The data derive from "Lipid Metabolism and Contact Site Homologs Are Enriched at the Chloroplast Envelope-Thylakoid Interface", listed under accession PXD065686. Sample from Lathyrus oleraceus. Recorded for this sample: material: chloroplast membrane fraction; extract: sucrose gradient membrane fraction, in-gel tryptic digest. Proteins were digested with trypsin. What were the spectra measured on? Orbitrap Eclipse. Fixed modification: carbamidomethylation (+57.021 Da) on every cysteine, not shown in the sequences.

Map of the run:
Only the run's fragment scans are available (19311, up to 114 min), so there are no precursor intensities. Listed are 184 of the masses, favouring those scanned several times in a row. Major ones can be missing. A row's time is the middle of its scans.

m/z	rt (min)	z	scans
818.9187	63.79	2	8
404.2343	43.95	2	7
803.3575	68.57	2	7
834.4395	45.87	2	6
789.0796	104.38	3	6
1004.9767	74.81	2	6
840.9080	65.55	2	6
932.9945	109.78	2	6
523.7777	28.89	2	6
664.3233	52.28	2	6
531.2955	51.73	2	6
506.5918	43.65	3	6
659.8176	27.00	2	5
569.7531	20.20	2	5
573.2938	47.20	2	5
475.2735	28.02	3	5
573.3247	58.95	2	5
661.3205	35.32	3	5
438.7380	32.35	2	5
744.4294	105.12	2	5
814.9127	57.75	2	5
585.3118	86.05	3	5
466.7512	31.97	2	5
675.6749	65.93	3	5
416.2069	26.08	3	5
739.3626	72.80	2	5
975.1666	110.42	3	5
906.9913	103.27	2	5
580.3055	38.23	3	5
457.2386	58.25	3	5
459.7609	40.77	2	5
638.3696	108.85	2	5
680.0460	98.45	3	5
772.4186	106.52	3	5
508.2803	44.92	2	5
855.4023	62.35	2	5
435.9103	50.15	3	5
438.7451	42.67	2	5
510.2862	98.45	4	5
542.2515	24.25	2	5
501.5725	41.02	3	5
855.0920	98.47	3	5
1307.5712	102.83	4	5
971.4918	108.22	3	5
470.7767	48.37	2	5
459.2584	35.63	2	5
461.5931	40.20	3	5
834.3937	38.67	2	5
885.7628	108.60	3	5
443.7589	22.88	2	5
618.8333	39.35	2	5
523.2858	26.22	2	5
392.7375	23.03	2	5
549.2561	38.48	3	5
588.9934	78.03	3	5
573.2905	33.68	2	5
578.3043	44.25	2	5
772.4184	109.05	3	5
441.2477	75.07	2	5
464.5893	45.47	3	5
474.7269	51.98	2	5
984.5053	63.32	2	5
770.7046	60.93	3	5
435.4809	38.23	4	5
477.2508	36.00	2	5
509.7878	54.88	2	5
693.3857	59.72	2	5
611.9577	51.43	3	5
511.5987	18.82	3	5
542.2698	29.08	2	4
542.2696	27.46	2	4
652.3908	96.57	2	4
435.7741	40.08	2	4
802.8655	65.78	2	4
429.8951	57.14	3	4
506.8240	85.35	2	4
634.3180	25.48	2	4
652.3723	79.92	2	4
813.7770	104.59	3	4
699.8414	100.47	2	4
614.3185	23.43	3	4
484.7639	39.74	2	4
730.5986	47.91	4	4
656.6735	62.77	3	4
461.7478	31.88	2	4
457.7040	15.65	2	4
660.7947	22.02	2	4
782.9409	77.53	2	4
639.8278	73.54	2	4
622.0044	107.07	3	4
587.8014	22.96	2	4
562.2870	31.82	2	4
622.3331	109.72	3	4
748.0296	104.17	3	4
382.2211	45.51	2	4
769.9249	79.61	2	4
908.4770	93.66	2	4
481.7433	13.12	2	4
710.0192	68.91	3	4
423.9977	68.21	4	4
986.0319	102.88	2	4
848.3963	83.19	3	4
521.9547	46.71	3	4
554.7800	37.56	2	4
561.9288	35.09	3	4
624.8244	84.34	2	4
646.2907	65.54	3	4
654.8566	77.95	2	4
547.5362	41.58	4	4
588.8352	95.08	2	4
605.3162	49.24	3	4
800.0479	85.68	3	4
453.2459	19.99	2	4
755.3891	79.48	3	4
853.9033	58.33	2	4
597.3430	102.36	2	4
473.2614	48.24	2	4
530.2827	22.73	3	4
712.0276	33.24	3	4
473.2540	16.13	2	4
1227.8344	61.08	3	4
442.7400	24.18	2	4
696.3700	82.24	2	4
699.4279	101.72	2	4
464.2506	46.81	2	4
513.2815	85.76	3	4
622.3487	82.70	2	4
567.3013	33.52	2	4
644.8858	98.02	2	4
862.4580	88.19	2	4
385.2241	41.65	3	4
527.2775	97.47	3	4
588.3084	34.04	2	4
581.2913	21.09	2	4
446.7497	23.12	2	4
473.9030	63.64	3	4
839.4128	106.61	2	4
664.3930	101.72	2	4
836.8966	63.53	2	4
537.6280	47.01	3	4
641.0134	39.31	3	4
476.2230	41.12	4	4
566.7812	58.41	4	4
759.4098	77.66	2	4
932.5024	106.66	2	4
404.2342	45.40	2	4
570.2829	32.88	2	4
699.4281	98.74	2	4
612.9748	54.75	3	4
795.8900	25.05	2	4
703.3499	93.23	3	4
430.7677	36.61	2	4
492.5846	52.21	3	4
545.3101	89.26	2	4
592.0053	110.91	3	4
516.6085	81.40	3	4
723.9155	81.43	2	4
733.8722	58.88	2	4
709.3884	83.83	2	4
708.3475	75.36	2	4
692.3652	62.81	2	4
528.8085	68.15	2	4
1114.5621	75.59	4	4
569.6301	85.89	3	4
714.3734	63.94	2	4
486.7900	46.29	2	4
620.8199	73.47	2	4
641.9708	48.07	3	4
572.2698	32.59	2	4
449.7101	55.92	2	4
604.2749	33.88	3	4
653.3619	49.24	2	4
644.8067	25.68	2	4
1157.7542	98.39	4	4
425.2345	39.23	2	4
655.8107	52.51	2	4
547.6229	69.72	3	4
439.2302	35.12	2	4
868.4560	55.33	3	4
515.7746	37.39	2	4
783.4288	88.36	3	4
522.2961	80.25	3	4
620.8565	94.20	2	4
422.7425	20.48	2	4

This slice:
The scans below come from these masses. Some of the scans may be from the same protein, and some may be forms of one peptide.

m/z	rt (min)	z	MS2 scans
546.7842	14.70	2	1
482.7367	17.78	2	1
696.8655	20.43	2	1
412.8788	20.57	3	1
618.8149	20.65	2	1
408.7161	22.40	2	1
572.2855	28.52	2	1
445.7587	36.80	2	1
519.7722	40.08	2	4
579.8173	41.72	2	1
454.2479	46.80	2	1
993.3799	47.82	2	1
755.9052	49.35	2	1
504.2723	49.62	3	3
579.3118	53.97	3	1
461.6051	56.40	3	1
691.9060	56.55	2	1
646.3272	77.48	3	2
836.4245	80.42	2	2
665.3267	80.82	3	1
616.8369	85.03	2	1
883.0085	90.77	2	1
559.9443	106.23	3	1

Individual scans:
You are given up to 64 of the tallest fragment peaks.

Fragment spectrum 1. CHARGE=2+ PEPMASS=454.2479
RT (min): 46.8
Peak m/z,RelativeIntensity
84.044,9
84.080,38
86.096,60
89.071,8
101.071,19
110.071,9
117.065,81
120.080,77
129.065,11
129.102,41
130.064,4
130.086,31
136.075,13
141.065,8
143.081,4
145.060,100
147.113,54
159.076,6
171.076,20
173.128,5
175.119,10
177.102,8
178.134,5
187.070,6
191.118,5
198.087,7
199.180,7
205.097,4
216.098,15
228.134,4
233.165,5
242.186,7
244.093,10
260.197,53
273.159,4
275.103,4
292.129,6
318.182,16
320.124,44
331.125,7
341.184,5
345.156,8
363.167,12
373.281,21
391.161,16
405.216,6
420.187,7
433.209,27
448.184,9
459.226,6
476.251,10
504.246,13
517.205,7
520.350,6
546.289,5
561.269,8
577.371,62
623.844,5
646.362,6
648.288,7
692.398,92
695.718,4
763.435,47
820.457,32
Putative peptide: SGADGFIIK, 99%
From: Bifunctional nuclease 1 (KIW84_060171, A0A9D4VYX1)
Fragment assignments: y1 = 147.113 | y2 = 260.197 | y3 = 373.281 | y4 = 520.350 | y5 = 577.371 | y6 = 692.398 | y7 = 763.435 | y8 = 820.457 | b2 = 145.060 | b3 = 216.098 | b4 = 331.125 | y1-H2O = 129.102 | y1-NH3 = 130.086 | y2-H2O = 242.186 | b3-H2O = 198.087 | b6-H2O = 517.205 | a2 = 117.065 | GA-CO internal = 101.071 | GA internal = 129.065 | AD-CO internal = 159.076 | GF-CO internal = 177.102 | AD internal = 187.070 | GF internal = 205.097 | GAD internal = 244.093 | GFI internal = 318.182 | DGF internal = 320.124 | ADGF internal = 391.161 | DGFI internal = 433.209 | imm K-NH3 = 84.080 | imm L/I = 86.096 | imm F = 120.080

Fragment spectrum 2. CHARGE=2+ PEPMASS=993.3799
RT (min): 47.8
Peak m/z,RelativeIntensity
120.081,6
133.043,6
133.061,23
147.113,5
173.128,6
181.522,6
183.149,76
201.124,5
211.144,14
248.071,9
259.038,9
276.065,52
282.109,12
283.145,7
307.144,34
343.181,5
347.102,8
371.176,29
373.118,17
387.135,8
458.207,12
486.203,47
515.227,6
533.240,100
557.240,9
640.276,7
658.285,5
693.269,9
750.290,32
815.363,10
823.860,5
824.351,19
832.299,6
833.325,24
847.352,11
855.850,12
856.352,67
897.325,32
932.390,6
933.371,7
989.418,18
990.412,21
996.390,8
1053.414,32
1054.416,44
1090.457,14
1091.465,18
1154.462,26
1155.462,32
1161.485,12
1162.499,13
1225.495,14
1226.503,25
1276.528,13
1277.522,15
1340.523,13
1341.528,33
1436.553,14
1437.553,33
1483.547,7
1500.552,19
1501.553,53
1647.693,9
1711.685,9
Putative peptide: DCPICDATGVM[Oxidation]GCPECK, 99%
From: AtTam37 zinc finger domain-containing protein (KIW84_056790, A0A9D4WZA6)
Fragment assignments: y1 = 147.113 | y2 = 307.144 | y4 = 533.240 | y5 = 693.269 | y6 = 750.290 | y7 = 897.325 | y8 = 996.390 | y9 = 1053.414 | y10 = 1154.462 | y11 = 1225.495 | y12 = 1340.523 | y13 = 1500.552 | y15++ = 855.850 | b2 = 276.065 | b3 = 373.118 | b4 = 486.203 | b7 = 832.299 | y4-H2O = 515.227 | y7-CH4SO = 833.325 | y8-CH4SO = 932.390 | y9-CH4SO = 989.418 | y12-CH4SO = 1276.528 | y13-CH4SO = 1436.553 | y13-NH3 = 1483.547 | a2 = 248.071 | a4 = 458.207 | CDA internal = 347.102 | CPI internal = 371.176 | CPE internal = 387.135 | PICDA internal = 557.240 | PICDAT internal = 658.285 | imm C(cam) = 133.043 | y10 isotope = 1155.462 | y12-CH4SO isotope = 1277.522

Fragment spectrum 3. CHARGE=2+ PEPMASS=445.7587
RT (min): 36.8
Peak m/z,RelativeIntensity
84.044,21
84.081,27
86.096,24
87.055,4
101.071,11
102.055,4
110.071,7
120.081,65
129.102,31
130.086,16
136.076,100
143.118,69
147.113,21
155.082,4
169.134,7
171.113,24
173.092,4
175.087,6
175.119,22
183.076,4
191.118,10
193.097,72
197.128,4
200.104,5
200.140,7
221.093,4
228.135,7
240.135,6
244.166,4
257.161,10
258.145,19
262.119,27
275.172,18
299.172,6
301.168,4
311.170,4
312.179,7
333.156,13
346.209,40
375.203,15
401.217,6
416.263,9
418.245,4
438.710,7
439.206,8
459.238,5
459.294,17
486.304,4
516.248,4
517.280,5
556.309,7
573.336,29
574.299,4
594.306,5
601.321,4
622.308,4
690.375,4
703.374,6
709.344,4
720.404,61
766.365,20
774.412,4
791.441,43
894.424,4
Putative peptide: VAFNIAQK, 99%
From: 3-isopropylmalate dehydrogenase (KIW84_058357, A0A9D5AM99)
Fragment assignments: y1 = 147.113 | y2 = 275.172 | y3 = 346.209 | y4 = 459.294 | y5 = 573.336 | y6 = 720.404 | y7 = 791.441 | b2 = 171.113 | y1-H2O = 129.102 | y1-NH3 = 130.086 | y2-H2O = 257.161 | y2-NH3 = 258.145 | y5-NH3 = 556.309 | y6-NH3 = 703.374 | y7-NH3 = 774.412 | a2 = 143.118 | AQ internal = 200.104 | NI-CO internal = 200.140 | NI internal = 228.135 | FN internal = 262.119 | NIA internal = 299.172 | AFN internal = 333.156 | FNI internal = 375.203 | imm Q-NH3 = 84.044 | imm K-NH3 = 84.081 | imm L/I = 86.096 | imm N = 87.055 | imm Q = 101.071 | imm F = 120.081

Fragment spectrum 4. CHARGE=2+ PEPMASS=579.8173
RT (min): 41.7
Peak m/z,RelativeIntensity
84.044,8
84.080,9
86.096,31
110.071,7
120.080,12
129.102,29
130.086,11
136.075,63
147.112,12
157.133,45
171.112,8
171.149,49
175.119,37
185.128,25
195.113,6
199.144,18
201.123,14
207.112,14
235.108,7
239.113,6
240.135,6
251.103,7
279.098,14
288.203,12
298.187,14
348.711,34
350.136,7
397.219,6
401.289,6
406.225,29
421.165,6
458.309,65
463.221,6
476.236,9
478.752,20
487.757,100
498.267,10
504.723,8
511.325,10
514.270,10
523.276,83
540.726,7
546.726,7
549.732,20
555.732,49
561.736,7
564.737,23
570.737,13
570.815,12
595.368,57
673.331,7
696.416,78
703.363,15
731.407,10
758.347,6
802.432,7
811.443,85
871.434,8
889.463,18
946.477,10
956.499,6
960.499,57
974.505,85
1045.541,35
Putative peptide: LAYDTHGIIR, 99%
From: transaldolase (KIW84_042157, A0A9D5AMD5)
Fragment assignments: y1 = 175.119 | y2 = 288.203 | y3 = 401.289 | y4 = 458.309 | y5 = 595.368 | y5++ = 298.187 | y6 = 696.416 | y6++ = 348.711 | y7 = 811.443 | y7++ = 406.225 | y8 = 974.505 | y8++ = 487.757 | y9 = 1045.541 | y9++ = 523.276 | b2 = 185.128 | b4 = 463.221 | b7 = 758.347 | b8 = 871.434 | y7-H2O++ = 397.219 | y8-H2O = 956.499 | y8-H2O++ = 478.752 | y9-H2O++ = 514.270 | a2 = 157.133 | precursor-H2O++ = 570.815 | GI internal = 171.112 | AY-CO internal = 207.112 | AY internal = 235.108 | TH internal = 239.113 | YD-CO internal = 251.103 | YD internal = 279.098 | AYD internal = 350.136 | imm L/I = 86.096 | imm H = 110.071 | imm Y = 136.075

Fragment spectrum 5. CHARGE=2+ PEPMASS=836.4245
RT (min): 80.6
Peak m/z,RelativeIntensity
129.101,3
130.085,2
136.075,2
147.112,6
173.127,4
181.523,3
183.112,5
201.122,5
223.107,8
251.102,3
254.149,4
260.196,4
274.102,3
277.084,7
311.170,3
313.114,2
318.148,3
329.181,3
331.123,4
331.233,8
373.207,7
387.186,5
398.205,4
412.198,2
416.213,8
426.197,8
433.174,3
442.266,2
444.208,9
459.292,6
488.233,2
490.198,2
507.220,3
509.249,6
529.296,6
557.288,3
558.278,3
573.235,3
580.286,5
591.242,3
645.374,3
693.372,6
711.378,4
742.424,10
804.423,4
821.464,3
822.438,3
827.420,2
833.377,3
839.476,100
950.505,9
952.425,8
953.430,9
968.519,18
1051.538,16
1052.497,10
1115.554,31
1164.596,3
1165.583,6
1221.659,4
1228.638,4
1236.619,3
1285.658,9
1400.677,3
Putative peptide: ISADGIM[Oxidation]EPPWQALK, 99%
From: AtTam37 zinc finger domain-containing protein (KIW84_056790, A0A9D4WZA6)
Fragment assignments: y1 = 147.112 | y2 = 260.196 | y3 = 331.233 | y4 = 459.292 | y5 = 645.374 | y6 = 742.424 | y7 = 839.476 | y8 = 968.519 | y9 = 1115.554 | y9++ = 558.278 | y10 = 1228.638 | y11 = 1285.658 | y12 = 1400.677 | b2 = 201.122 | b4 = 387.186 | b5 = 444.208 | b6 = 557.288 | b8 = 833.377 | y1-H2O = 129.101 | y1-NH3 = 130.085 | y4-NH3 = 442.266 | y7-NH3 = 822.438 | y8-H2O = 950.505 | y11-CH4SO = 1221.659 | b2-H2O = 183.112 | b3-H2O = 254.149 | b5-H2O = 426.197 | a2 = 173.127 | a5 = 416.213 | a6 = 529.296 | precursor-CH4SO++ = 804.423 | precursor-H2O++ = 827.420 | SAD internal = 274.102 | M[Oxidation]E internal = 277.084 | GIM[Oxidation] internal = 318.148 | SADG internal = 331.123 | PWQ internal = 412.198 | DGIM[Oxidation] internal = 433.174 | PPWQ internal = 509.249 | PPWQA internal = 580.286 | PPWQAL internal = 693.372

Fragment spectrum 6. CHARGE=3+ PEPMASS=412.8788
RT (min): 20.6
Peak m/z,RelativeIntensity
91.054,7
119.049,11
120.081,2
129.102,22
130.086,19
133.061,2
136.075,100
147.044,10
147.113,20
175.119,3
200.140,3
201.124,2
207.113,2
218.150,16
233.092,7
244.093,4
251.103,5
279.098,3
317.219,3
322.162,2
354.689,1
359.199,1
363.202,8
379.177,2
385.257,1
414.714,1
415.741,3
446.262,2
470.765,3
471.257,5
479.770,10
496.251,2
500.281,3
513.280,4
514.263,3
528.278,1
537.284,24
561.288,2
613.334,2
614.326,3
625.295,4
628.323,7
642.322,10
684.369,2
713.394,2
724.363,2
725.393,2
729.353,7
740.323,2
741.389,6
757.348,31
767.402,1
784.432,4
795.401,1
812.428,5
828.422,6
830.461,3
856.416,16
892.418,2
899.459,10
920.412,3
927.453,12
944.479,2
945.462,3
Putative peptide: YDQLRDEVAK, 99%
From: AtTam37 zinc finger domain-containing protein (KIW84_056790, A0A9D4WZA6)
Fragment assignments: y1 = 147.113 | y2 = 218.150 | y3 = 317.219 | y4 = 446.262 | y5 = 561.288 | y6++ = 359.199 | y7++ = 415.741 | y8++ = 479.770 | y9++ = 537.284 | b2 = 279.098 | b7 = 920.412 | y1-H2O = 129.102 | y1-NH3 = 130.086 | y2-H2O = 200.140 | y2-NH3 = 201.124 | y8-H2O++ = 470.765 | y8-NH3++ = 471.257 | y9-H2O++ = 528.278 | a2 = 251.103 | a7 = 892.418 | DQ internal = 244.093 | DQLR internal = 513.280 | LRDE internal = 514.263 | imm Y = 136.075

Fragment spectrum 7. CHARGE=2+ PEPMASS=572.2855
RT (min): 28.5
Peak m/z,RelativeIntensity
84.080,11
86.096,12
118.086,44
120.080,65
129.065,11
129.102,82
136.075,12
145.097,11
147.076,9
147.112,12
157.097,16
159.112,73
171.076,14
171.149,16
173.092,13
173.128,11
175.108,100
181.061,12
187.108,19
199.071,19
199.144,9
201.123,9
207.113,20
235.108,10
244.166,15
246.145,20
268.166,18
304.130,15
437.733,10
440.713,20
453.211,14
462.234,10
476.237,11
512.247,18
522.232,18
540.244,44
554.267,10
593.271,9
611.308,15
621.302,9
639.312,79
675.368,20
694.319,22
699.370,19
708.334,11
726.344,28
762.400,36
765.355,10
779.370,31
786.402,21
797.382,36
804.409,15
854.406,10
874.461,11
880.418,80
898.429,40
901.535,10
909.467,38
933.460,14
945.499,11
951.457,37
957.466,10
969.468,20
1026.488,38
Putative peptide: SVESHVSATAGV, 98%
From: 3-isopropylmalate dehydrogenase (KIW84_058357, A0A9D5AM99)
Fragment assignments: y1 = 118.086 | y2 = 175.108 | y3 = 246.145 | y10 = 957.466 | b2 = 187.108 | b5 = 540.244 | b6 = 639.312 | b7 = 726.344 | b8 = 797.382 | b9 = 898.429 | b10 = 969.468 | b11 = 1026.488 | y2-H2O = 157.097 | b5-H2O = 522.232 | b6-H2O = 621.302 | b7-H2O = 708.334 | b8-H2O = 779.370 | b9-H2O = 880.418 | b9-H2O++ = 440.713 | b10-H2O = 951.457 | b10-H2O++ = 476.237 | a2 = 159.112 | a5 = 512.247 | AG internal = 129.065 | AT-CO internal = 145.097 | AT internal = 173.092 | VESH internal = 453.211

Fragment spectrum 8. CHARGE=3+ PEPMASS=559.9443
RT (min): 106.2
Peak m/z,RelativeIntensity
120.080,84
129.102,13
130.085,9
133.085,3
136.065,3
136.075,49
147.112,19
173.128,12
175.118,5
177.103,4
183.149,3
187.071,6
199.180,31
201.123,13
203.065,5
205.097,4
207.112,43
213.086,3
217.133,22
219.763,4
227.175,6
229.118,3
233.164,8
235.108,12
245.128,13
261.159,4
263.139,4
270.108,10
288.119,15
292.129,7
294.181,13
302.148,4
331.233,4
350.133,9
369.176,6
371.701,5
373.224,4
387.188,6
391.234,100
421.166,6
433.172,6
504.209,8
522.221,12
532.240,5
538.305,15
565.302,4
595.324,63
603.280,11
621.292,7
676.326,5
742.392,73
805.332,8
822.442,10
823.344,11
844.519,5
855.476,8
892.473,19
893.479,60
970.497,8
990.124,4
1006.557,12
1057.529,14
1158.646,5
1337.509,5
Putative peptide: AYGETVSDIFGFPFK, 99%
From: AtTam37 zinc finger domain-containing protein (KIW84_056790, A0A9D4WZA6)
Fragment assignments: y1 = 147.112 | y2 = 294.181 | y3 = 391.234 | y4 = 538.305 | y5 = 595.324 | y6 = 742.392 | y6++ = 371.701 | y7 = 855.476 | y8 = 970.497 | y9 = 1057.529 | b2 = 235.108 | b3 = 292.129 | b4 = 421.166 | b5 = 522.221 | b6 = 621.292 | b8 = 823.344 | y1-H2O = 129.102 | y1-NH3 = 130.085 | y3-H2O = 373.224 | b5-H2O = 504.209 | b6-H2O = 603.280 | b8-H2O = 805.332 | a2 = 207.112 | TV-CO internal = 173.128 | FG-CO internal = 177.103 | GE internal = 187.071 | TV internal = 201.123 | SD internal = 203.065 | FG internal = 205.097 | FP-CO internal = 217.133 | DI internal = 229.118 | IF-CO internal = 233.164 | FP internal = 245.128 | IF internal = 261.159 | GET-H2O internal = 270.108 | GET internal = 288.119 | GFP internal = 302.148 | YGE internal = 350.133 | GETV internal = 387.188 | imm F = 120.080 | imm Y = 136.075

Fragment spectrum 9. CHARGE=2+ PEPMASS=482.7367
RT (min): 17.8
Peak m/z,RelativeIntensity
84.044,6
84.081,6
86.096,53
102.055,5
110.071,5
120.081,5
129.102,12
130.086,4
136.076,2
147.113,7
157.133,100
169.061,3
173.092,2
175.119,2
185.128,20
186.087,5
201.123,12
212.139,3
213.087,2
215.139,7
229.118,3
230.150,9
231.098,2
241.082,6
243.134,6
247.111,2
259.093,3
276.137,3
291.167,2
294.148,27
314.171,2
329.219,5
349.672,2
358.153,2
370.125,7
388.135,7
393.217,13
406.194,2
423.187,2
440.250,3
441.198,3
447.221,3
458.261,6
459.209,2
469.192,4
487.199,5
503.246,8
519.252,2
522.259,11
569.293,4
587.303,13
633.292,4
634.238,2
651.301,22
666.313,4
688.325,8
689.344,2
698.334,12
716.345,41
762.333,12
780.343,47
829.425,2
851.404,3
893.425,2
Putative peptide: ALEEEVM[Oxidation]K, 99%
From: AtTam37 zinc finger domain-containing protein (KIW84_056790, A0A9D4WZA6)
Fragment assignments: y1 = 147.113 | y2 = 294.148 | y3 = 393.217 | y4 = 522.259 | y5 = 651.301 | y6 = 780.343 | y7 = 893.425 | y7++ = 447.221 | b2 = 185.128 | b3 = 314.171 | y1-H2O = 129.102 | y1-NH3 = 130.086 | y2-CH4SO = 230.150 | y2-H2O = 276.137 | y3-CH4SO = 329.219 | y4-CH4SO = 458.261 | y5-CH4SO = 587.303 | y5-H2O = 633.292 | y6-CH4SO = 716.345 | y6-H2O = 762.333 | y7-CH4SO = 829.425 | a2 = 157.133 | EV-CO internal = 201.123 | LE-CO internal = 215.139 | EV internal = 229.118 | EE-CO internal = 231.098 | EE-H2O internal = 241.082 | LE internal = 243.134 | VM[Oxidation] internal = 247.111 | EE internal = 259.093 | EEE-H2O internal = 370.125 | EEE internal = 388.135 | imm E-H2O = 84.044 | imm K-NH3 = 84.081 | imm L/I = 86.096 | imm E = 102.055

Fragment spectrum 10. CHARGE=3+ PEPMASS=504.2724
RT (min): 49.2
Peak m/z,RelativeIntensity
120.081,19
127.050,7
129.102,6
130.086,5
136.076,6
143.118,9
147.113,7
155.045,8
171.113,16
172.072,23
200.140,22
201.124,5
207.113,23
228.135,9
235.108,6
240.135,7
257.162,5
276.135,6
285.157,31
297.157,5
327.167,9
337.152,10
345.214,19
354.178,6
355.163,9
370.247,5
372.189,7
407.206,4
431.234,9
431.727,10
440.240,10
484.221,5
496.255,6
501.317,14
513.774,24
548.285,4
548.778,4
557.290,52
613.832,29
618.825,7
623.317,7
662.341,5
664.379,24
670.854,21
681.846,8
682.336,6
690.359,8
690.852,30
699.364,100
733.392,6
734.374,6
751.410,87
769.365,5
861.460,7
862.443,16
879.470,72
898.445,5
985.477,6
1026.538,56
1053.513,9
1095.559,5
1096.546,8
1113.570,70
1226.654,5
Putative peptide: IGNLSFQSYRPTK, 99%
From: Cytochrome f (petA, P00155)
Fragment assignments: y1 = 147.113 | y3 = 345.214 | y4 = 501.317 | y5 = 664.379 | y6 = 751.410 | y7 = 879.470 | y7++ = 440.240 | y8 = 1026.538 | y8++ = 513.774 | y9 = 1113.570 | y9++ = 557.290 | y10 = 1226.654 | y10++ = 613.832 | y11++ = 670.854 | y12++ = 699.364 | b2 = 171.113 | b3 = 285.157 | y1-H2O = 129.102 | y1-NH3 = 130.086 | y7-H2O = 861.460 | y7-NH3 = 862.443 | y7-H2O++ = 431.234 | y7-NH3++ = 431.727 | y9-H2O = 1095.559 | y9-NH3 = 1096.546 | y9-H2O++ = 548.285 | y9-NH3++ = 548.778 | y11-NH3++ = 662.341 | y12-H2O++ = 690.359 | y12-NH3++ = 690.852 | a2 = 143.118 | a3 = 257.162 | GN internal = 172.072 | NL-CO internal = 200.140 | LS internal = 201.124 | SF-CO internal = 207.113 | NL internal = 228.135 | SF internal = 235.108 | FQ internal = 276.135 | GNLS internal = 372.189 | SYR internal = 407.206 | imm F = 120.081 | imm Y = 136.076

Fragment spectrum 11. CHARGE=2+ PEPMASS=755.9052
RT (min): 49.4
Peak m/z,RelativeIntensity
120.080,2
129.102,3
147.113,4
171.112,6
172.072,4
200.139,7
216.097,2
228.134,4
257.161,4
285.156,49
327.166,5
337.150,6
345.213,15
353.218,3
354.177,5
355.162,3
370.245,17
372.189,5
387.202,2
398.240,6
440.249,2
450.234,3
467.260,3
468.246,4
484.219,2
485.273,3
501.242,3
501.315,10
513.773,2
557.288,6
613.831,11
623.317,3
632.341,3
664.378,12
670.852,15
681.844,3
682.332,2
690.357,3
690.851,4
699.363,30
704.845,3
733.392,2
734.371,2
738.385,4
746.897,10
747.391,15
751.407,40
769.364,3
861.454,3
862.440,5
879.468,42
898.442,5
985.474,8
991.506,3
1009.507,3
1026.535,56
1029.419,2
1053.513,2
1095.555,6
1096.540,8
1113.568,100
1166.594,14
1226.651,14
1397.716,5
Same neutral mass as scan 10, in a different charge state and at about the same time. Recurring here: that scan's y8, y8++, y9, y9++, y10, y10++, y11++ and y12++.
Putative peptide: IGNLSFQSYRPTK, 99%
From: Cytochrome f (petA, P00155)
Fragment assignments: y1 = 147.113 | y3 = 345.213 | y4 = 501.315 | y5 = 664.378 | y6 = 751.407 | y7 = 879.468 | y8 = 1026.535 | y8++ = 513.773 | y9 = 1113.568 | y9++ = 557.288 | y10 = 1226.651 | y10++ = 613.831 | y11++ = 670.852 | y12 = 1397.716 | y12++ = 699.363 | b2 = 171.112 | b3 = 285.156 | b4 = 398.240 | b5 = 485.273 | b6 = 632.341 | b10 = 1166.594 | y1-H2O = 129.102 | y6-H2O = 733.392 | y7-H2O = 861.454 | y7-NH3 = 862.440 | y8-NH3 = 1009.507 | y9-H2O = 1095.555 | y9-NH3 = 1096.540 | y12-H2O++ = 690.357 | y12-NH3++ = 690.851 | b5-H2O = 467.260 | b5-NH3 = 468.246 | b11-H2O++ = 623.317 | a3 = 257.161 | a4 = 370.245 | precursor-H2O++ = 746.897 | precursor-NH3++ = 747.391 | GN internal = 172.072 | NL-CO internal = 200.139 | QS internal = 216.097 | NL internal = 228.134 | GNLS internal = 372.189 | imm F = 120.080

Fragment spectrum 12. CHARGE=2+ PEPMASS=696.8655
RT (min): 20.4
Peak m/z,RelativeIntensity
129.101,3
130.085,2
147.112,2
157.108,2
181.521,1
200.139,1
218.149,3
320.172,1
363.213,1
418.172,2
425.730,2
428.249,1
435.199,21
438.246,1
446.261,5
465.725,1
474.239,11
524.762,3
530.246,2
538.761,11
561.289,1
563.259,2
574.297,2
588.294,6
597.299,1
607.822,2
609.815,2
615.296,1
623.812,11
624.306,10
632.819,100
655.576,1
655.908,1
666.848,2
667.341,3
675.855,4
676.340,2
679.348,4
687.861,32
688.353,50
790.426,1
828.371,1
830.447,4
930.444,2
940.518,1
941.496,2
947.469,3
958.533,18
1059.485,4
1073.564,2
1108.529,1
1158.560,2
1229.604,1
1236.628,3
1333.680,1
Relative to scan 6, the neutral mass is about 156.10 Da heavier. Recurring here: that scan's y1, y2, y4 and y5. Moved by the same mass: that scan's b2 to 435.199 (b3 here).
Putative peptide: RYDQLRDEVAK, 99%
From: AtTam37 zinc finger domain-containing protein (KIW84_056790, A0A9D4WZA6)
Fragment assignments: y1 = 147.112 | y2 = 218.149 | y4 = 446.261 | y5 = 561.289 | y8 = 958.533 | y9 = 1073.564 | y10 = 1236.628 | b2 = 320.172 | b3 = 435.199 | b4 = 563.259 | b5 = 676.340 | b7 = 947.469 | b7++ = 474.239 | b8++ = 538.761 | b9++ = 588.294 | b10++ = 623.812 | y1-H2O = 129.101 | y1-NH3 = 130.085 | y2-H2O = 200.139 | y4-H2O = 428.249 | y8-H2O = 940.518 | y10-H2O++ = 609.815 | b3-NH3 = 418.172 | b7-NH3 = 930.444 | b7-NH3++ = 465.725 | b8-NH3 = 1059.485 | b8-NH3++ = 530.246 | b9-NH3 = 1158.560 | b10-NH3++ = 615.296 | precursor-H2O++ = 687.861 | precursor-NH3++ = 688.353

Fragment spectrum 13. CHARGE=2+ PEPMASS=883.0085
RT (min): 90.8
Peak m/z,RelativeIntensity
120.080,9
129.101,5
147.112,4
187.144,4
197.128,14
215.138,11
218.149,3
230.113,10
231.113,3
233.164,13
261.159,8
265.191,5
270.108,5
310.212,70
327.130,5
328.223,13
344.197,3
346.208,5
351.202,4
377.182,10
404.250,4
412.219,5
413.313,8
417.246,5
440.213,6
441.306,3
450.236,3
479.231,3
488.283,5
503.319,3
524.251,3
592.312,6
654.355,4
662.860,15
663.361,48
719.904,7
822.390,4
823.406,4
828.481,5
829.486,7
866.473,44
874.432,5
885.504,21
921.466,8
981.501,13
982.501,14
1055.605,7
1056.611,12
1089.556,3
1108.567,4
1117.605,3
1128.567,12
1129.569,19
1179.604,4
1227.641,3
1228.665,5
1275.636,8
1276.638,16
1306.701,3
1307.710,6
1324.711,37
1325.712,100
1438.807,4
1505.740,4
Putative peptide: ITLLPGDGIGPEVVSVAK, 99%
From: 3-isopropylmalate dehydrogenase (KIW84_058357, A0A9D5AM99)
Fragment assignments: y1 = 147.112 | y2 = 218.149 | y4 = 404.250 | y5 = 503.319 | y8 = 828.481 | y9 = 885.504 | y11 = 1055.605 | y14 = 1324.711 | y14++ = 662.860 | b2 = 215.138 | b3 = 328.223 | b4 = 441.306 | y1-H2O = 129.101 | y14-H2O = 1306.701 | b2-H2O = 197.128 | b3-H2O = 310.212 | a2 = 187.144 | a4 = 413.313 | PGD internal = 270.108 | PGDG internal = 327.130 | PGDGI internal = 440.213

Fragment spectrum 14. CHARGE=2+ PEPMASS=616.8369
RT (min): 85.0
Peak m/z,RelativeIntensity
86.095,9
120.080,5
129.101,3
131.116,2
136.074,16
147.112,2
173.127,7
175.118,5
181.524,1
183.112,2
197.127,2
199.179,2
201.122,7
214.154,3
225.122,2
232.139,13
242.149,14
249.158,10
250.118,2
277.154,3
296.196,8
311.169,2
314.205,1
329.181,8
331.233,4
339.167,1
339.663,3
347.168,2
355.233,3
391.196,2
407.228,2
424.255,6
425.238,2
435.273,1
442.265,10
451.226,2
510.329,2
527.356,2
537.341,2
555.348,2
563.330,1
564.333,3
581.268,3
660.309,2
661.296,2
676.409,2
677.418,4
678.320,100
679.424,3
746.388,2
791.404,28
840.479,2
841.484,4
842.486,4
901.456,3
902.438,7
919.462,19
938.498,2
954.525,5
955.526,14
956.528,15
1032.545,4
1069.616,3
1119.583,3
Putative peptide: LSIQLPSFDGR, 99%
From: Bifunctional nuclease 1 (KIW84_060171, A0A9D4VYX1)
Fragment assignments: y1 = 175.118 | y2 = 232.139 | y3 = 347.168 | y5 = 581.268 | y6 = 678.320 | y6++ = 339.663 | y7 = 791.404 | y8 = 919.462 | y9 = 1032.545 | y10 = 1119.583 | b2 = 201.122 | b3 = 314.205 | b4 = 442.265 | b5 = 555.348 | y6-H2O = 660.309 | y6-NH3 = 661.296 | y8-H2O = 901.456 | y8-NH3 = 902.438 | y8-H2O++ = 451.226 | b2-H2O = 183.112 | b3-H2O = 296.196 | b4-H2O = 424.255 | b4-NH3 = 425.238 | b5-H2O = 537.341 | a2 = 173.127 | a5 = 527.356 | IQ-CO internal = 214.154 | IQ internal = 242.149 | SIQ-H2O internal = 311.169 | SIQ internal = 329.181 | IQL internal = 355.233 | imm L/I = 86.095 | imm F = 120.080

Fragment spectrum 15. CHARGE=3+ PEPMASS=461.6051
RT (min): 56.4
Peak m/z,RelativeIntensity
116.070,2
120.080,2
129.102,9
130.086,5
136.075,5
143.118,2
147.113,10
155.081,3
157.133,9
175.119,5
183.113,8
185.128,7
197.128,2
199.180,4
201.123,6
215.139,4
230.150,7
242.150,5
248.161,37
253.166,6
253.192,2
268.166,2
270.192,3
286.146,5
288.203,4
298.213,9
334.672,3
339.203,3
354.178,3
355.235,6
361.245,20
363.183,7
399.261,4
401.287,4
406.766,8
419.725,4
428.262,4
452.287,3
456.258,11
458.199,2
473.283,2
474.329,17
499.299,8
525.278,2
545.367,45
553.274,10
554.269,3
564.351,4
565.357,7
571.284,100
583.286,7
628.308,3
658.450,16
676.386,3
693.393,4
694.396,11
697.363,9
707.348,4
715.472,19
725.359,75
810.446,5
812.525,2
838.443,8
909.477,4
Putative peptide: LRGEDPGLALITK, 99%
From: transaldolase (KIW84_042157, A0A9D5AMD5)
Fragment assignments: y1 = 147.113 | y2 = 248.161 | y3 = 361.245 | y4 = 474.329 | y5 = 545.367 | y6 = 658.450 | y7 = 715.472 | y8 = 812.525 | y8++ = 406.766 | b2 = 270.192 | b4 = 456.258 | b5 = 571.284 | b5++ = 286.146 | b6++ = 334.672 | b7 = 725.359 | b7++ = 363.183 | b8 = 838.443 | b8++ = 419.725 | b9 = 909.477 | y1-H2O = 129.102 | y1-NH3 = 130.086 | y2-H2O = 230.150 | y2-NH3++ = 116.070 | b2-NH3 = 253.166 | b5-H2O = 553.274 | b7-H2O = 707.348 | b7-H2O++ = 354.178 | a4 = 428.262 | a7 = 697.363 | a8 = 810.446 | PG internal = 155.081 | LA-CO internal = 157.133 | LA internal = 185.128 | IT-H2O internal = 197.128 | IT internal = 215.139 | GLA internal = 242.150 | PGL internal = 268.166 | LAL internal = 298.213 | PGLA internal = 339.203 | GLAL internal = 355.235 | ALIT internal = 399.261 | PGLAL internal = 452.287 | RGED internal = 458.199

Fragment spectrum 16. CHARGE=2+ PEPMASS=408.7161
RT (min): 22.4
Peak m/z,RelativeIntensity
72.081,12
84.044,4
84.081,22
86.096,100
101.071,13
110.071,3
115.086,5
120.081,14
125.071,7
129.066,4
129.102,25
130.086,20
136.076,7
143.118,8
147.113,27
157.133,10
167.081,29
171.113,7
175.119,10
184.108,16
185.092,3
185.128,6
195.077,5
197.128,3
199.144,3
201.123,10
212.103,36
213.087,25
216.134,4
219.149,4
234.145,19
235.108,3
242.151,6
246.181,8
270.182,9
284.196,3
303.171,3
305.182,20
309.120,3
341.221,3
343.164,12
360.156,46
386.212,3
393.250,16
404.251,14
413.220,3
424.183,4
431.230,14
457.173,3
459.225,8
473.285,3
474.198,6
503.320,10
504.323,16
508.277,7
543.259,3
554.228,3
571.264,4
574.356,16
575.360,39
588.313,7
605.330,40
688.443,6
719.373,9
Putative peptide: no peptide assigned
Some peaks fit a peptide that may have been co-isolated: GAIAVVASK (2+), giving b2 = 129.066 | y1 = 147.113 | y2 = 234.145 | b3 = 242.151 | y3 = 305.182 | y4 = 404.251 | y5 = 503.320 | y6 = 574.356

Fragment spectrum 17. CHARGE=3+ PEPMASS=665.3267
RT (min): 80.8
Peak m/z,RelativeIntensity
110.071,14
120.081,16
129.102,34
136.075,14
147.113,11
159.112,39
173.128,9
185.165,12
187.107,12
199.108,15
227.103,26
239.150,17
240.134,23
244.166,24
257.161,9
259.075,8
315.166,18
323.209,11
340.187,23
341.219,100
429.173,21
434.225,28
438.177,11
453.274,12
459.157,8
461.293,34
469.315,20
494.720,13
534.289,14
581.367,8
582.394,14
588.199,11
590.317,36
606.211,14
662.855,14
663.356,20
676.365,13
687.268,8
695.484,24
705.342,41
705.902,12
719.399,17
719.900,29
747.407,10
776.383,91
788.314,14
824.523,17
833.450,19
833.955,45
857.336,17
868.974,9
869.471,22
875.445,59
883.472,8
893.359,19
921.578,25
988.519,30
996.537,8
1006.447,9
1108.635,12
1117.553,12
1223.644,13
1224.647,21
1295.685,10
Putative peptide: EM[Oxidation]AEEVTSILVADGVSAEK, 99%
From: FAD-binding FR-type domain-containing protein (KIW84_065957, A0A9D5AAH0)
Fragment assignments: y1 = 147.113 | y4 = 434.225 | y6 = 590.317 | y7 = 705.342 | y8 = 776.383 | y9 = 875.445 | y10 = 988.519 | b5 = 606.211 | b8 = 893.359 | b9 = 1006.447 | y1-H2O = 129.102 | b2-H2O = 259.075 | b4-H2O = 459.157 | b5-H2O = 588.199 | b6-H2O = 687.268 | b7-H2O = 788.314
Likely also present: SVQKPIYNHVTGLLDAPELIKPPK (4+), giving b2 = 187.107 | y2 = 244.166 | b3 = 315.166 | y3 = 341.219 | y4 = 469.315 | y6 = 695.484 | y7 = 824.523 | y8 = 921.578

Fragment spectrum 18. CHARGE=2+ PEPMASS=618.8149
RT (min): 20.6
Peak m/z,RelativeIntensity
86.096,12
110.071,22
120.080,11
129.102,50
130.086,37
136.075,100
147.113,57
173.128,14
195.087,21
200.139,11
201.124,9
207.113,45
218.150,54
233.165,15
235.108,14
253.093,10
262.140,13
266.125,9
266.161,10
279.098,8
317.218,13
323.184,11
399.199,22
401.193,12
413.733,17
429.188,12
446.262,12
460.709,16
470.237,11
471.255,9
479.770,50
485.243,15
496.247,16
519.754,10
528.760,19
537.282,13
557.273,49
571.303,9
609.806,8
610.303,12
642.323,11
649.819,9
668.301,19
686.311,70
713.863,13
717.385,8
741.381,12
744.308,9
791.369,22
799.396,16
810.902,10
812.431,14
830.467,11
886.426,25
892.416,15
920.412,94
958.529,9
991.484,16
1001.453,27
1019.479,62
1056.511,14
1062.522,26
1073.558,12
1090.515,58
The same neutral mass as scan 6, in a different charge state and at about the same time. Shared peaks include scan 6's b2, b7, y1, y2, y3, y4, y8++ and y9++.
Putative peptide: YDQLRDEVAK, 99%
From: AtTam37 zinc finger domain-containing protein (KIW84_056790, A0A9D4WZA6)
Fragment assignments: y1 = 147.113 | y2 = 218.150 | y3 = 317.218 | y4 = 446.262 | y6 = 717.385 | y7 = 830.467 | y8 = 958.529 | y8++ = 479.770 | y9 = 1073.558 | y9++ = 537.282 | b2 = 279.098 | b6 = 791.369 | b7 = 920.412 | b7++ = 460.709 | b8 = 1019.479 | b9 = 1090.515 | y1-H2O = 129.102 | y1-NH3 = 130.086 | y2-H2O = 200.139 | y2-NH3 = 201.124 | y8-NH3++ = 471.255 | a7 = 892.416 | a8 = 991.484 | a9 = 1062.522 | precursor-H2O++ = 609.806 | precursor-NH3++ = 610.303 | imm L/I = 86.096 | imm Y = 136.075
Likely also present: YAGHKPSIDSIESAHDK (3+), giving b2 = 235.108 | y2 = 262.140 | y3 = 399.199 | b4 = 429.188 | y4 = 470.237 | y6 = 686.311 | y7 = 799.396 | y8 = 886.426 | y9 = 1001.453 | b10 = 1056.511

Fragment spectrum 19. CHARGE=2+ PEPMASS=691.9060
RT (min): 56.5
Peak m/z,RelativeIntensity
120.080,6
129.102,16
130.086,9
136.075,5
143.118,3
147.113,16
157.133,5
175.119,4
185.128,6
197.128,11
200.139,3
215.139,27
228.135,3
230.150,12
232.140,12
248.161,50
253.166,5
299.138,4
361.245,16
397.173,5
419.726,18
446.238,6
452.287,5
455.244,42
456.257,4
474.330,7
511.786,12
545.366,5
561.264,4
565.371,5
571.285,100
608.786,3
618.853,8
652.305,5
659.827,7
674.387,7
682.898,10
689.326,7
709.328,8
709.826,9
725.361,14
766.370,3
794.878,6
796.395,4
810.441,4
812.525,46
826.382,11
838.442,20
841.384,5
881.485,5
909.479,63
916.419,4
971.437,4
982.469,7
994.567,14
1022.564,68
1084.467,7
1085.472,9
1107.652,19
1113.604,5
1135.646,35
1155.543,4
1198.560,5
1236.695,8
The same neutral mass as scan 15, in a different charge state and at about the same time. The peaks in common include scan 15's b8++, b9, y1, y2, y3, y4, y5 and y8.
Putative peptide: LRGEDPGLALITK, 99%
From: transaldolase (KIW84_042157, A0A9D5AMD5)
Fragment assignments: y1 = 147.113 | y2 = 248.161 | y3 = 361.245 | y4 = 474.330 | y5 = 545.366 | y8 = 812.525 | b4 = 456.257 | b5 = 571.285 | b7 = 725.361 | b8 = 838.442 | b8++ = 419.726 | b9 = 909.479 | b9++ = 455.244 | b10 = 1022.564 | b10++ = 511.786 | b11 = 1135.646 | b12 = 1236.695 | b12++ = 618.853 | y1-H2O = 129.102 | y1-NH3 = 130.086 | y2-H2O = 230.150 | b2-NH3 = 253.166 | b9-H2O++ = 446.238 | a9 = 881.485 | a10 = 994.567 | a11 = 1107.652 | precursor-H2O++ = 682.898 | LA-CO internal = 157.133 | LA internal = 185.128 | IT-H2O internal = 197.128 | IT internal = 215.139 | PGLAL internal = 452.287 | PGLALI internal = 565.371

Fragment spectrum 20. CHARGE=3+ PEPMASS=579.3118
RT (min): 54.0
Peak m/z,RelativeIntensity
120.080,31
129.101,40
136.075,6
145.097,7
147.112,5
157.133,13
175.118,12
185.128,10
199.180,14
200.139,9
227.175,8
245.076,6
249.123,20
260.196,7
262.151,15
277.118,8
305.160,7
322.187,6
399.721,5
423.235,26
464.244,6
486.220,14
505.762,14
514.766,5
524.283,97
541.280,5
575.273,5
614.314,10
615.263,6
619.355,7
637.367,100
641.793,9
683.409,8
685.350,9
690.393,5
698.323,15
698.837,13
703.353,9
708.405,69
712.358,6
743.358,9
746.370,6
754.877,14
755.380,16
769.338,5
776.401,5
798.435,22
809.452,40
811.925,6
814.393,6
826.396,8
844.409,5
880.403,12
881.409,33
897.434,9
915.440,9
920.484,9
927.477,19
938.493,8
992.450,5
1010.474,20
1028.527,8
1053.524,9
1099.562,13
Putative peptide: IAKPTTADETALTTFR, 99%
From: Chalcone-flavonone isomerase family protein (KIW84_010063, A0A9D5BDS0)
Fragment assignments: y1 = 175.118 | y2 = 322.187 | y3 = 423.235 | y4 = 524.283 | y5 = 637.367 | y6 = 708.405 | y7 = 809.452 | y8 = 938.493 | y9 = 1053.524 | y13++ = 712.358 | y14++ = 776.401 | y15++ = 811.925 | b2 = 185.128 | b7 = 683.409 | b8 = 798.435 | b8++ = 399.721 | b9 = 927.477 | b9++ = 464.244 | b10 = 1028.527 | b10++ = 514.766 | b11 = 1099.562 | y2-NH3 = 305.160 | y5-H2O = 619.355 | y6-H2O = 690.393 | y8-H2O = 920.484 | y13-H2O++ = 703.353 | b10-H2O++ = 505.762 | b11-H2O++ = 541.280 | a2 = 157.133 | AK internal = 200.139 | DE internal = 245.076 | TF internal = 249.123 | PTTAD internal = 486.220 | PTTADE internal = 615.263 | imm F = 120.080

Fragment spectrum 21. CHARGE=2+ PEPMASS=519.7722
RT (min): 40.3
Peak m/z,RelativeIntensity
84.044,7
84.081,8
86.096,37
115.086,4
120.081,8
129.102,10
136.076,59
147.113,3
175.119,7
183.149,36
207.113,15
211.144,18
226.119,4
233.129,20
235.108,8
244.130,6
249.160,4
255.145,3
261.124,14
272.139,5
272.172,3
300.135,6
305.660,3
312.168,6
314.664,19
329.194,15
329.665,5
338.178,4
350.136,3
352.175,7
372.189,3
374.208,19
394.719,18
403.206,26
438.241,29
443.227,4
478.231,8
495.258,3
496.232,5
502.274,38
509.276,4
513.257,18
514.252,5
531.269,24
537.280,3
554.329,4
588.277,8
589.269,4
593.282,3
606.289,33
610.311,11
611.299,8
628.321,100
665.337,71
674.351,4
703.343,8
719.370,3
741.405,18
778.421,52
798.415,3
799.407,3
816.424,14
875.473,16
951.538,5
Putative peptide: YPLYVGGNR, 99%
From: Cytochrome f (petA, P00155)
Fragment assignments: y1 = 175.119 | y4 = 403.206 | y5 = 502.274 | y6 = 665.337 | y7 = 778.421 | y8 = 875.473 | y8++ = 438.241 | b2 = 261.124 | b3 = 374.208 | y2-NH3 = 272.139 | a2 = 233.129 | PL-CO internal = 183.149 | PL internal = 211.144 | imm L/I = 86.096 | imm Y = 136.076

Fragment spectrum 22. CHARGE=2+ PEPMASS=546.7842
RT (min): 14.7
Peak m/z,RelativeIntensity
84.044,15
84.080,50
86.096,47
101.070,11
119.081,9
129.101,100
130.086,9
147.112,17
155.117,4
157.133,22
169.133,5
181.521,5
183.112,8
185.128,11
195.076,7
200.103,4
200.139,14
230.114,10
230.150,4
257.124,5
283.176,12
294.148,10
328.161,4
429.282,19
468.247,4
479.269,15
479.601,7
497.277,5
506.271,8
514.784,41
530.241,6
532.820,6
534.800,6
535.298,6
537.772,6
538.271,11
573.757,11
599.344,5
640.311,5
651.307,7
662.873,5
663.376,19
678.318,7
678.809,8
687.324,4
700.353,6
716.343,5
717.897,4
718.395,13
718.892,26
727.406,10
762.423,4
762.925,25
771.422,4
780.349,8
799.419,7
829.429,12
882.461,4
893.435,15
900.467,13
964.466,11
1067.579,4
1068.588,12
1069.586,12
Relative to scan 9, this peptide measures about 128.10 Da heavier. Recurring here: that scan's y1, y2, y5, y6 and y7.
Putative peptide: KALEEEVM[Oxidation]K, 99%
From: AtTam37 zinc finger domain-containing protein (KIW84_056790, A0A9D4WZA6)
Fragment assignments: y1 = 147.112 | y2 = 294.148 | y5 = 651.307 | y6 = 780.349 | y7 = 893.435 | y8 = 964.466 | b2 = 200.139 | b6 = 700.353 | b7 = 799.419 | y1-H2O = 129.101 | y1-NH3 = 130.086 | y2-CH4SO = 230.150 | y6-CH4SO = 716.343 | y7-CH4SO = 829.429 | y8-CH4SO = 900.467 | b2-NH3 = 183.112 | b8-CH4SO = 882.461 | a7 = 771.422 | precursor-CH4SO++ = 514.784 | precursor-H2O++ = 537.772 | precursor-NH3++ = 538.271 | imm E-H2O = 84.044 | imm K-NH3 = 84.080 | imm L/I = 86.096

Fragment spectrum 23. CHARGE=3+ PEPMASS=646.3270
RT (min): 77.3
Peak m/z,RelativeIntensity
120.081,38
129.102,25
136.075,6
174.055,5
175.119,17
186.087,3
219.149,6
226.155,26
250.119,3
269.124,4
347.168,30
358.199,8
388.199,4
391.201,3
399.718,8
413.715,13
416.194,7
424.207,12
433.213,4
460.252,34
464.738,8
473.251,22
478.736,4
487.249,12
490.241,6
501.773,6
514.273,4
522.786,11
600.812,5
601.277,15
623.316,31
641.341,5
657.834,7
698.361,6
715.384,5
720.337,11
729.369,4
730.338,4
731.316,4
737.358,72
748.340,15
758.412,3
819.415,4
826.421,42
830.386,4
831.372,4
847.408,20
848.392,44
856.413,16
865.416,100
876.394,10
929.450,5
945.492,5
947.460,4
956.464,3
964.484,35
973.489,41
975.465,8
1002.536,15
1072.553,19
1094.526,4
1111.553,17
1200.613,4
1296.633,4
Putative peptide: PKPGGGFGQFVQNYIGDR, 99%
From: AtTam37 zinc finger domain-containing protein (KIW84_056790, A0A9D4WZA6)
Fragment assignments: y1 = 175.119 | y3 = 347.168 | y4 = 460.252 | y5 = 623.316 | y6 = 737.358 | y7 = 865.416 | y7++ = 433.213 | y8 = 964.484 | y9 = 1111.553 | y11 = 1296.633 | y16++ = 856.413 | b2 = 226.155 | b7 = 641.341 | b8 = 698.361 | b9 = 826.421 | b9++ = 413.715 | b10 = 973.489 | b10++ = 487.249 | b11 = 1072.553 | b12 = 1200.613 | b12++ = 600.812 | b13++ = 657.834 | y6-NH3 = 720.337 | y7-H2O = 847.408 | y7-NH3 = 848.392 | y7-H2O++ = 424.207 | y8-NH3 = 947.460 | y9-NH3 = 1094.526 | b10-NH3 = 956.464 | b10-NH3++ = 478.736 | a10 = 945.492 | GQ internal = 186.087 | PGGG internal = 269.124 | PGGGF internal = 416.194 | imm F = 120.081 | imm Y = 136.075

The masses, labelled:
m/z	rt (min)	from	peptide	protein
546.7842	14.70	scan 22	KALEEEVM[Oxidation]K	AtTam37 zinc finger domain-containing protein (A0A9D4WZA6)
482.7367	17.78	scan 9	ALEEEVM[Oxidation]K	AtTam37 zinc finger domain-containing protein (A0A9D4WZA6)
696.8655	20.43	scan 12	RYDQLRDEVAK	AtTam37 zinc finger domain-containing protein (A0A9D4WZA6)
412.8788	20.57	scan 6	YDQLRDEVAK	AtTam37 zinc finger domain-containing protein (A0A9D4WZA6)
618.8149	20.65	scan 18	YDQLRDEVAK	AtTam37 zinc finger domain-containing protein (A0A9D4WZA6)
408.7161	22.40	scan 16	unknown	-
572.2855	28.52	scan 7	SVESHVSATAGV	3-isopropylmalate dehydrogenase (A0A9D5AM99)
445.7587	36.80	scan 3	VAFNIAQK	3-isopropylmalate dehydrogenase (A0A9D5AM99)
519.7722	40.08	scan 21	YPLYVGGNR	petA
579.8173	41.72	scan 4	LAYDTHGIIR	transaldolase (A0A9D5AMD5)
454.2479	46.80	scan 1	SGADGFIIK	Bifunctional nuclease 1 (A0A9D4VYX1)
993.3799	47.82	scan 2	DCPICDATGVM[Oxidation]GCPECK	AtTam37 zinc finger domain-containing protein (A0A9D4WZA6)
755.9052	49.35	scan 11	IGNLSFQSYRPTK	petA
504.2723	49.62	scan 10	IGNLSFQSYRPTK	petA
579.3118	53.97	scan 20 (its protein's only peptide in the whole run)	IAKPTTADETALTTFR	Chalcone-flavonone isomerase family protein (A0A9D5BDS0) (rests on one peptide)
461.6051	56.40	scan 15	LRGEDPGLALITK	transaldolase (A0A9D5AMD5)
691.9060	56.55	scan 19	LRGEDPGLALITK	transaldolase (A0A9D5AMD5)
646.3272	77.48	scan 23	PKPGGGFGQFVQNYIGDR	AtTam37 zinc finger domain-containing protein (A0A9D4WZA6)
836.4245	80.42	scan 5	ISADGIM[Oxidation]EPPWQALK	AtTam37 zinc finger domain-containing protein (A0A9D4WZA6)
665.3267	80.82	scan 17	EM[Oxidation]AEEVTSILVADGVSAEK	FAD-binding FR-type domain-containing protein (A0A9D5AAH0)
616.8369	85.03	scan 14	LSIQLPSFDGR	Bifunctional nuclease 1 (A0A9D4VYX1)
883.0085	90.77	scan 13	ITLLPGDGIGPEVVSVAK	3-isopropylmalate dehydrogenase (A0A9D5AM99)
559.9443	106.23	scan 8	AYGETVSDIFGFPFK	AtTam37 zinc finger domain-containing protein (A0A9D4WZA6)

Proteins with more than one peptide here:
- Scans 1 and 14: 2 peptides of Bifunctional nuclease 1 (KIW84_060171, A0A9D4VYX1). These scans cover residues 100-108 and 258-268 of its 325 residues.
- Scans 2, 5, 6, 8, 9, 12, 18, 22 and 23: 8 peptides of AtTam37 zinc finger domain-containing protein (KIW84_056790, A0A9D4WZA6). These scans cover residues 2-19, 26-40, 167-183, 190-204, 259-269 and 306-314 of its 472 residues.
- Scans 3, 7 and 13: 3 peptides of 3-isopropylmalate dehydrogenase (KIW84_058357, A0A9D5AM99). These scans cover residues 46-63, 216-223 and 397-408 of its 408 residues.
- Scans 4, 15 and 19: 2 peptides of transaldolase (KIW84_042157, A0A9D5AMD5). These scans cover residues 163-172 and 262-274 of its 397 residues.
- Scans 10, 11 and 21: 2 peptides of Cytochrome f (petA, P00155). These scans cover residues 132-144 and 181-189 of its 320 residues.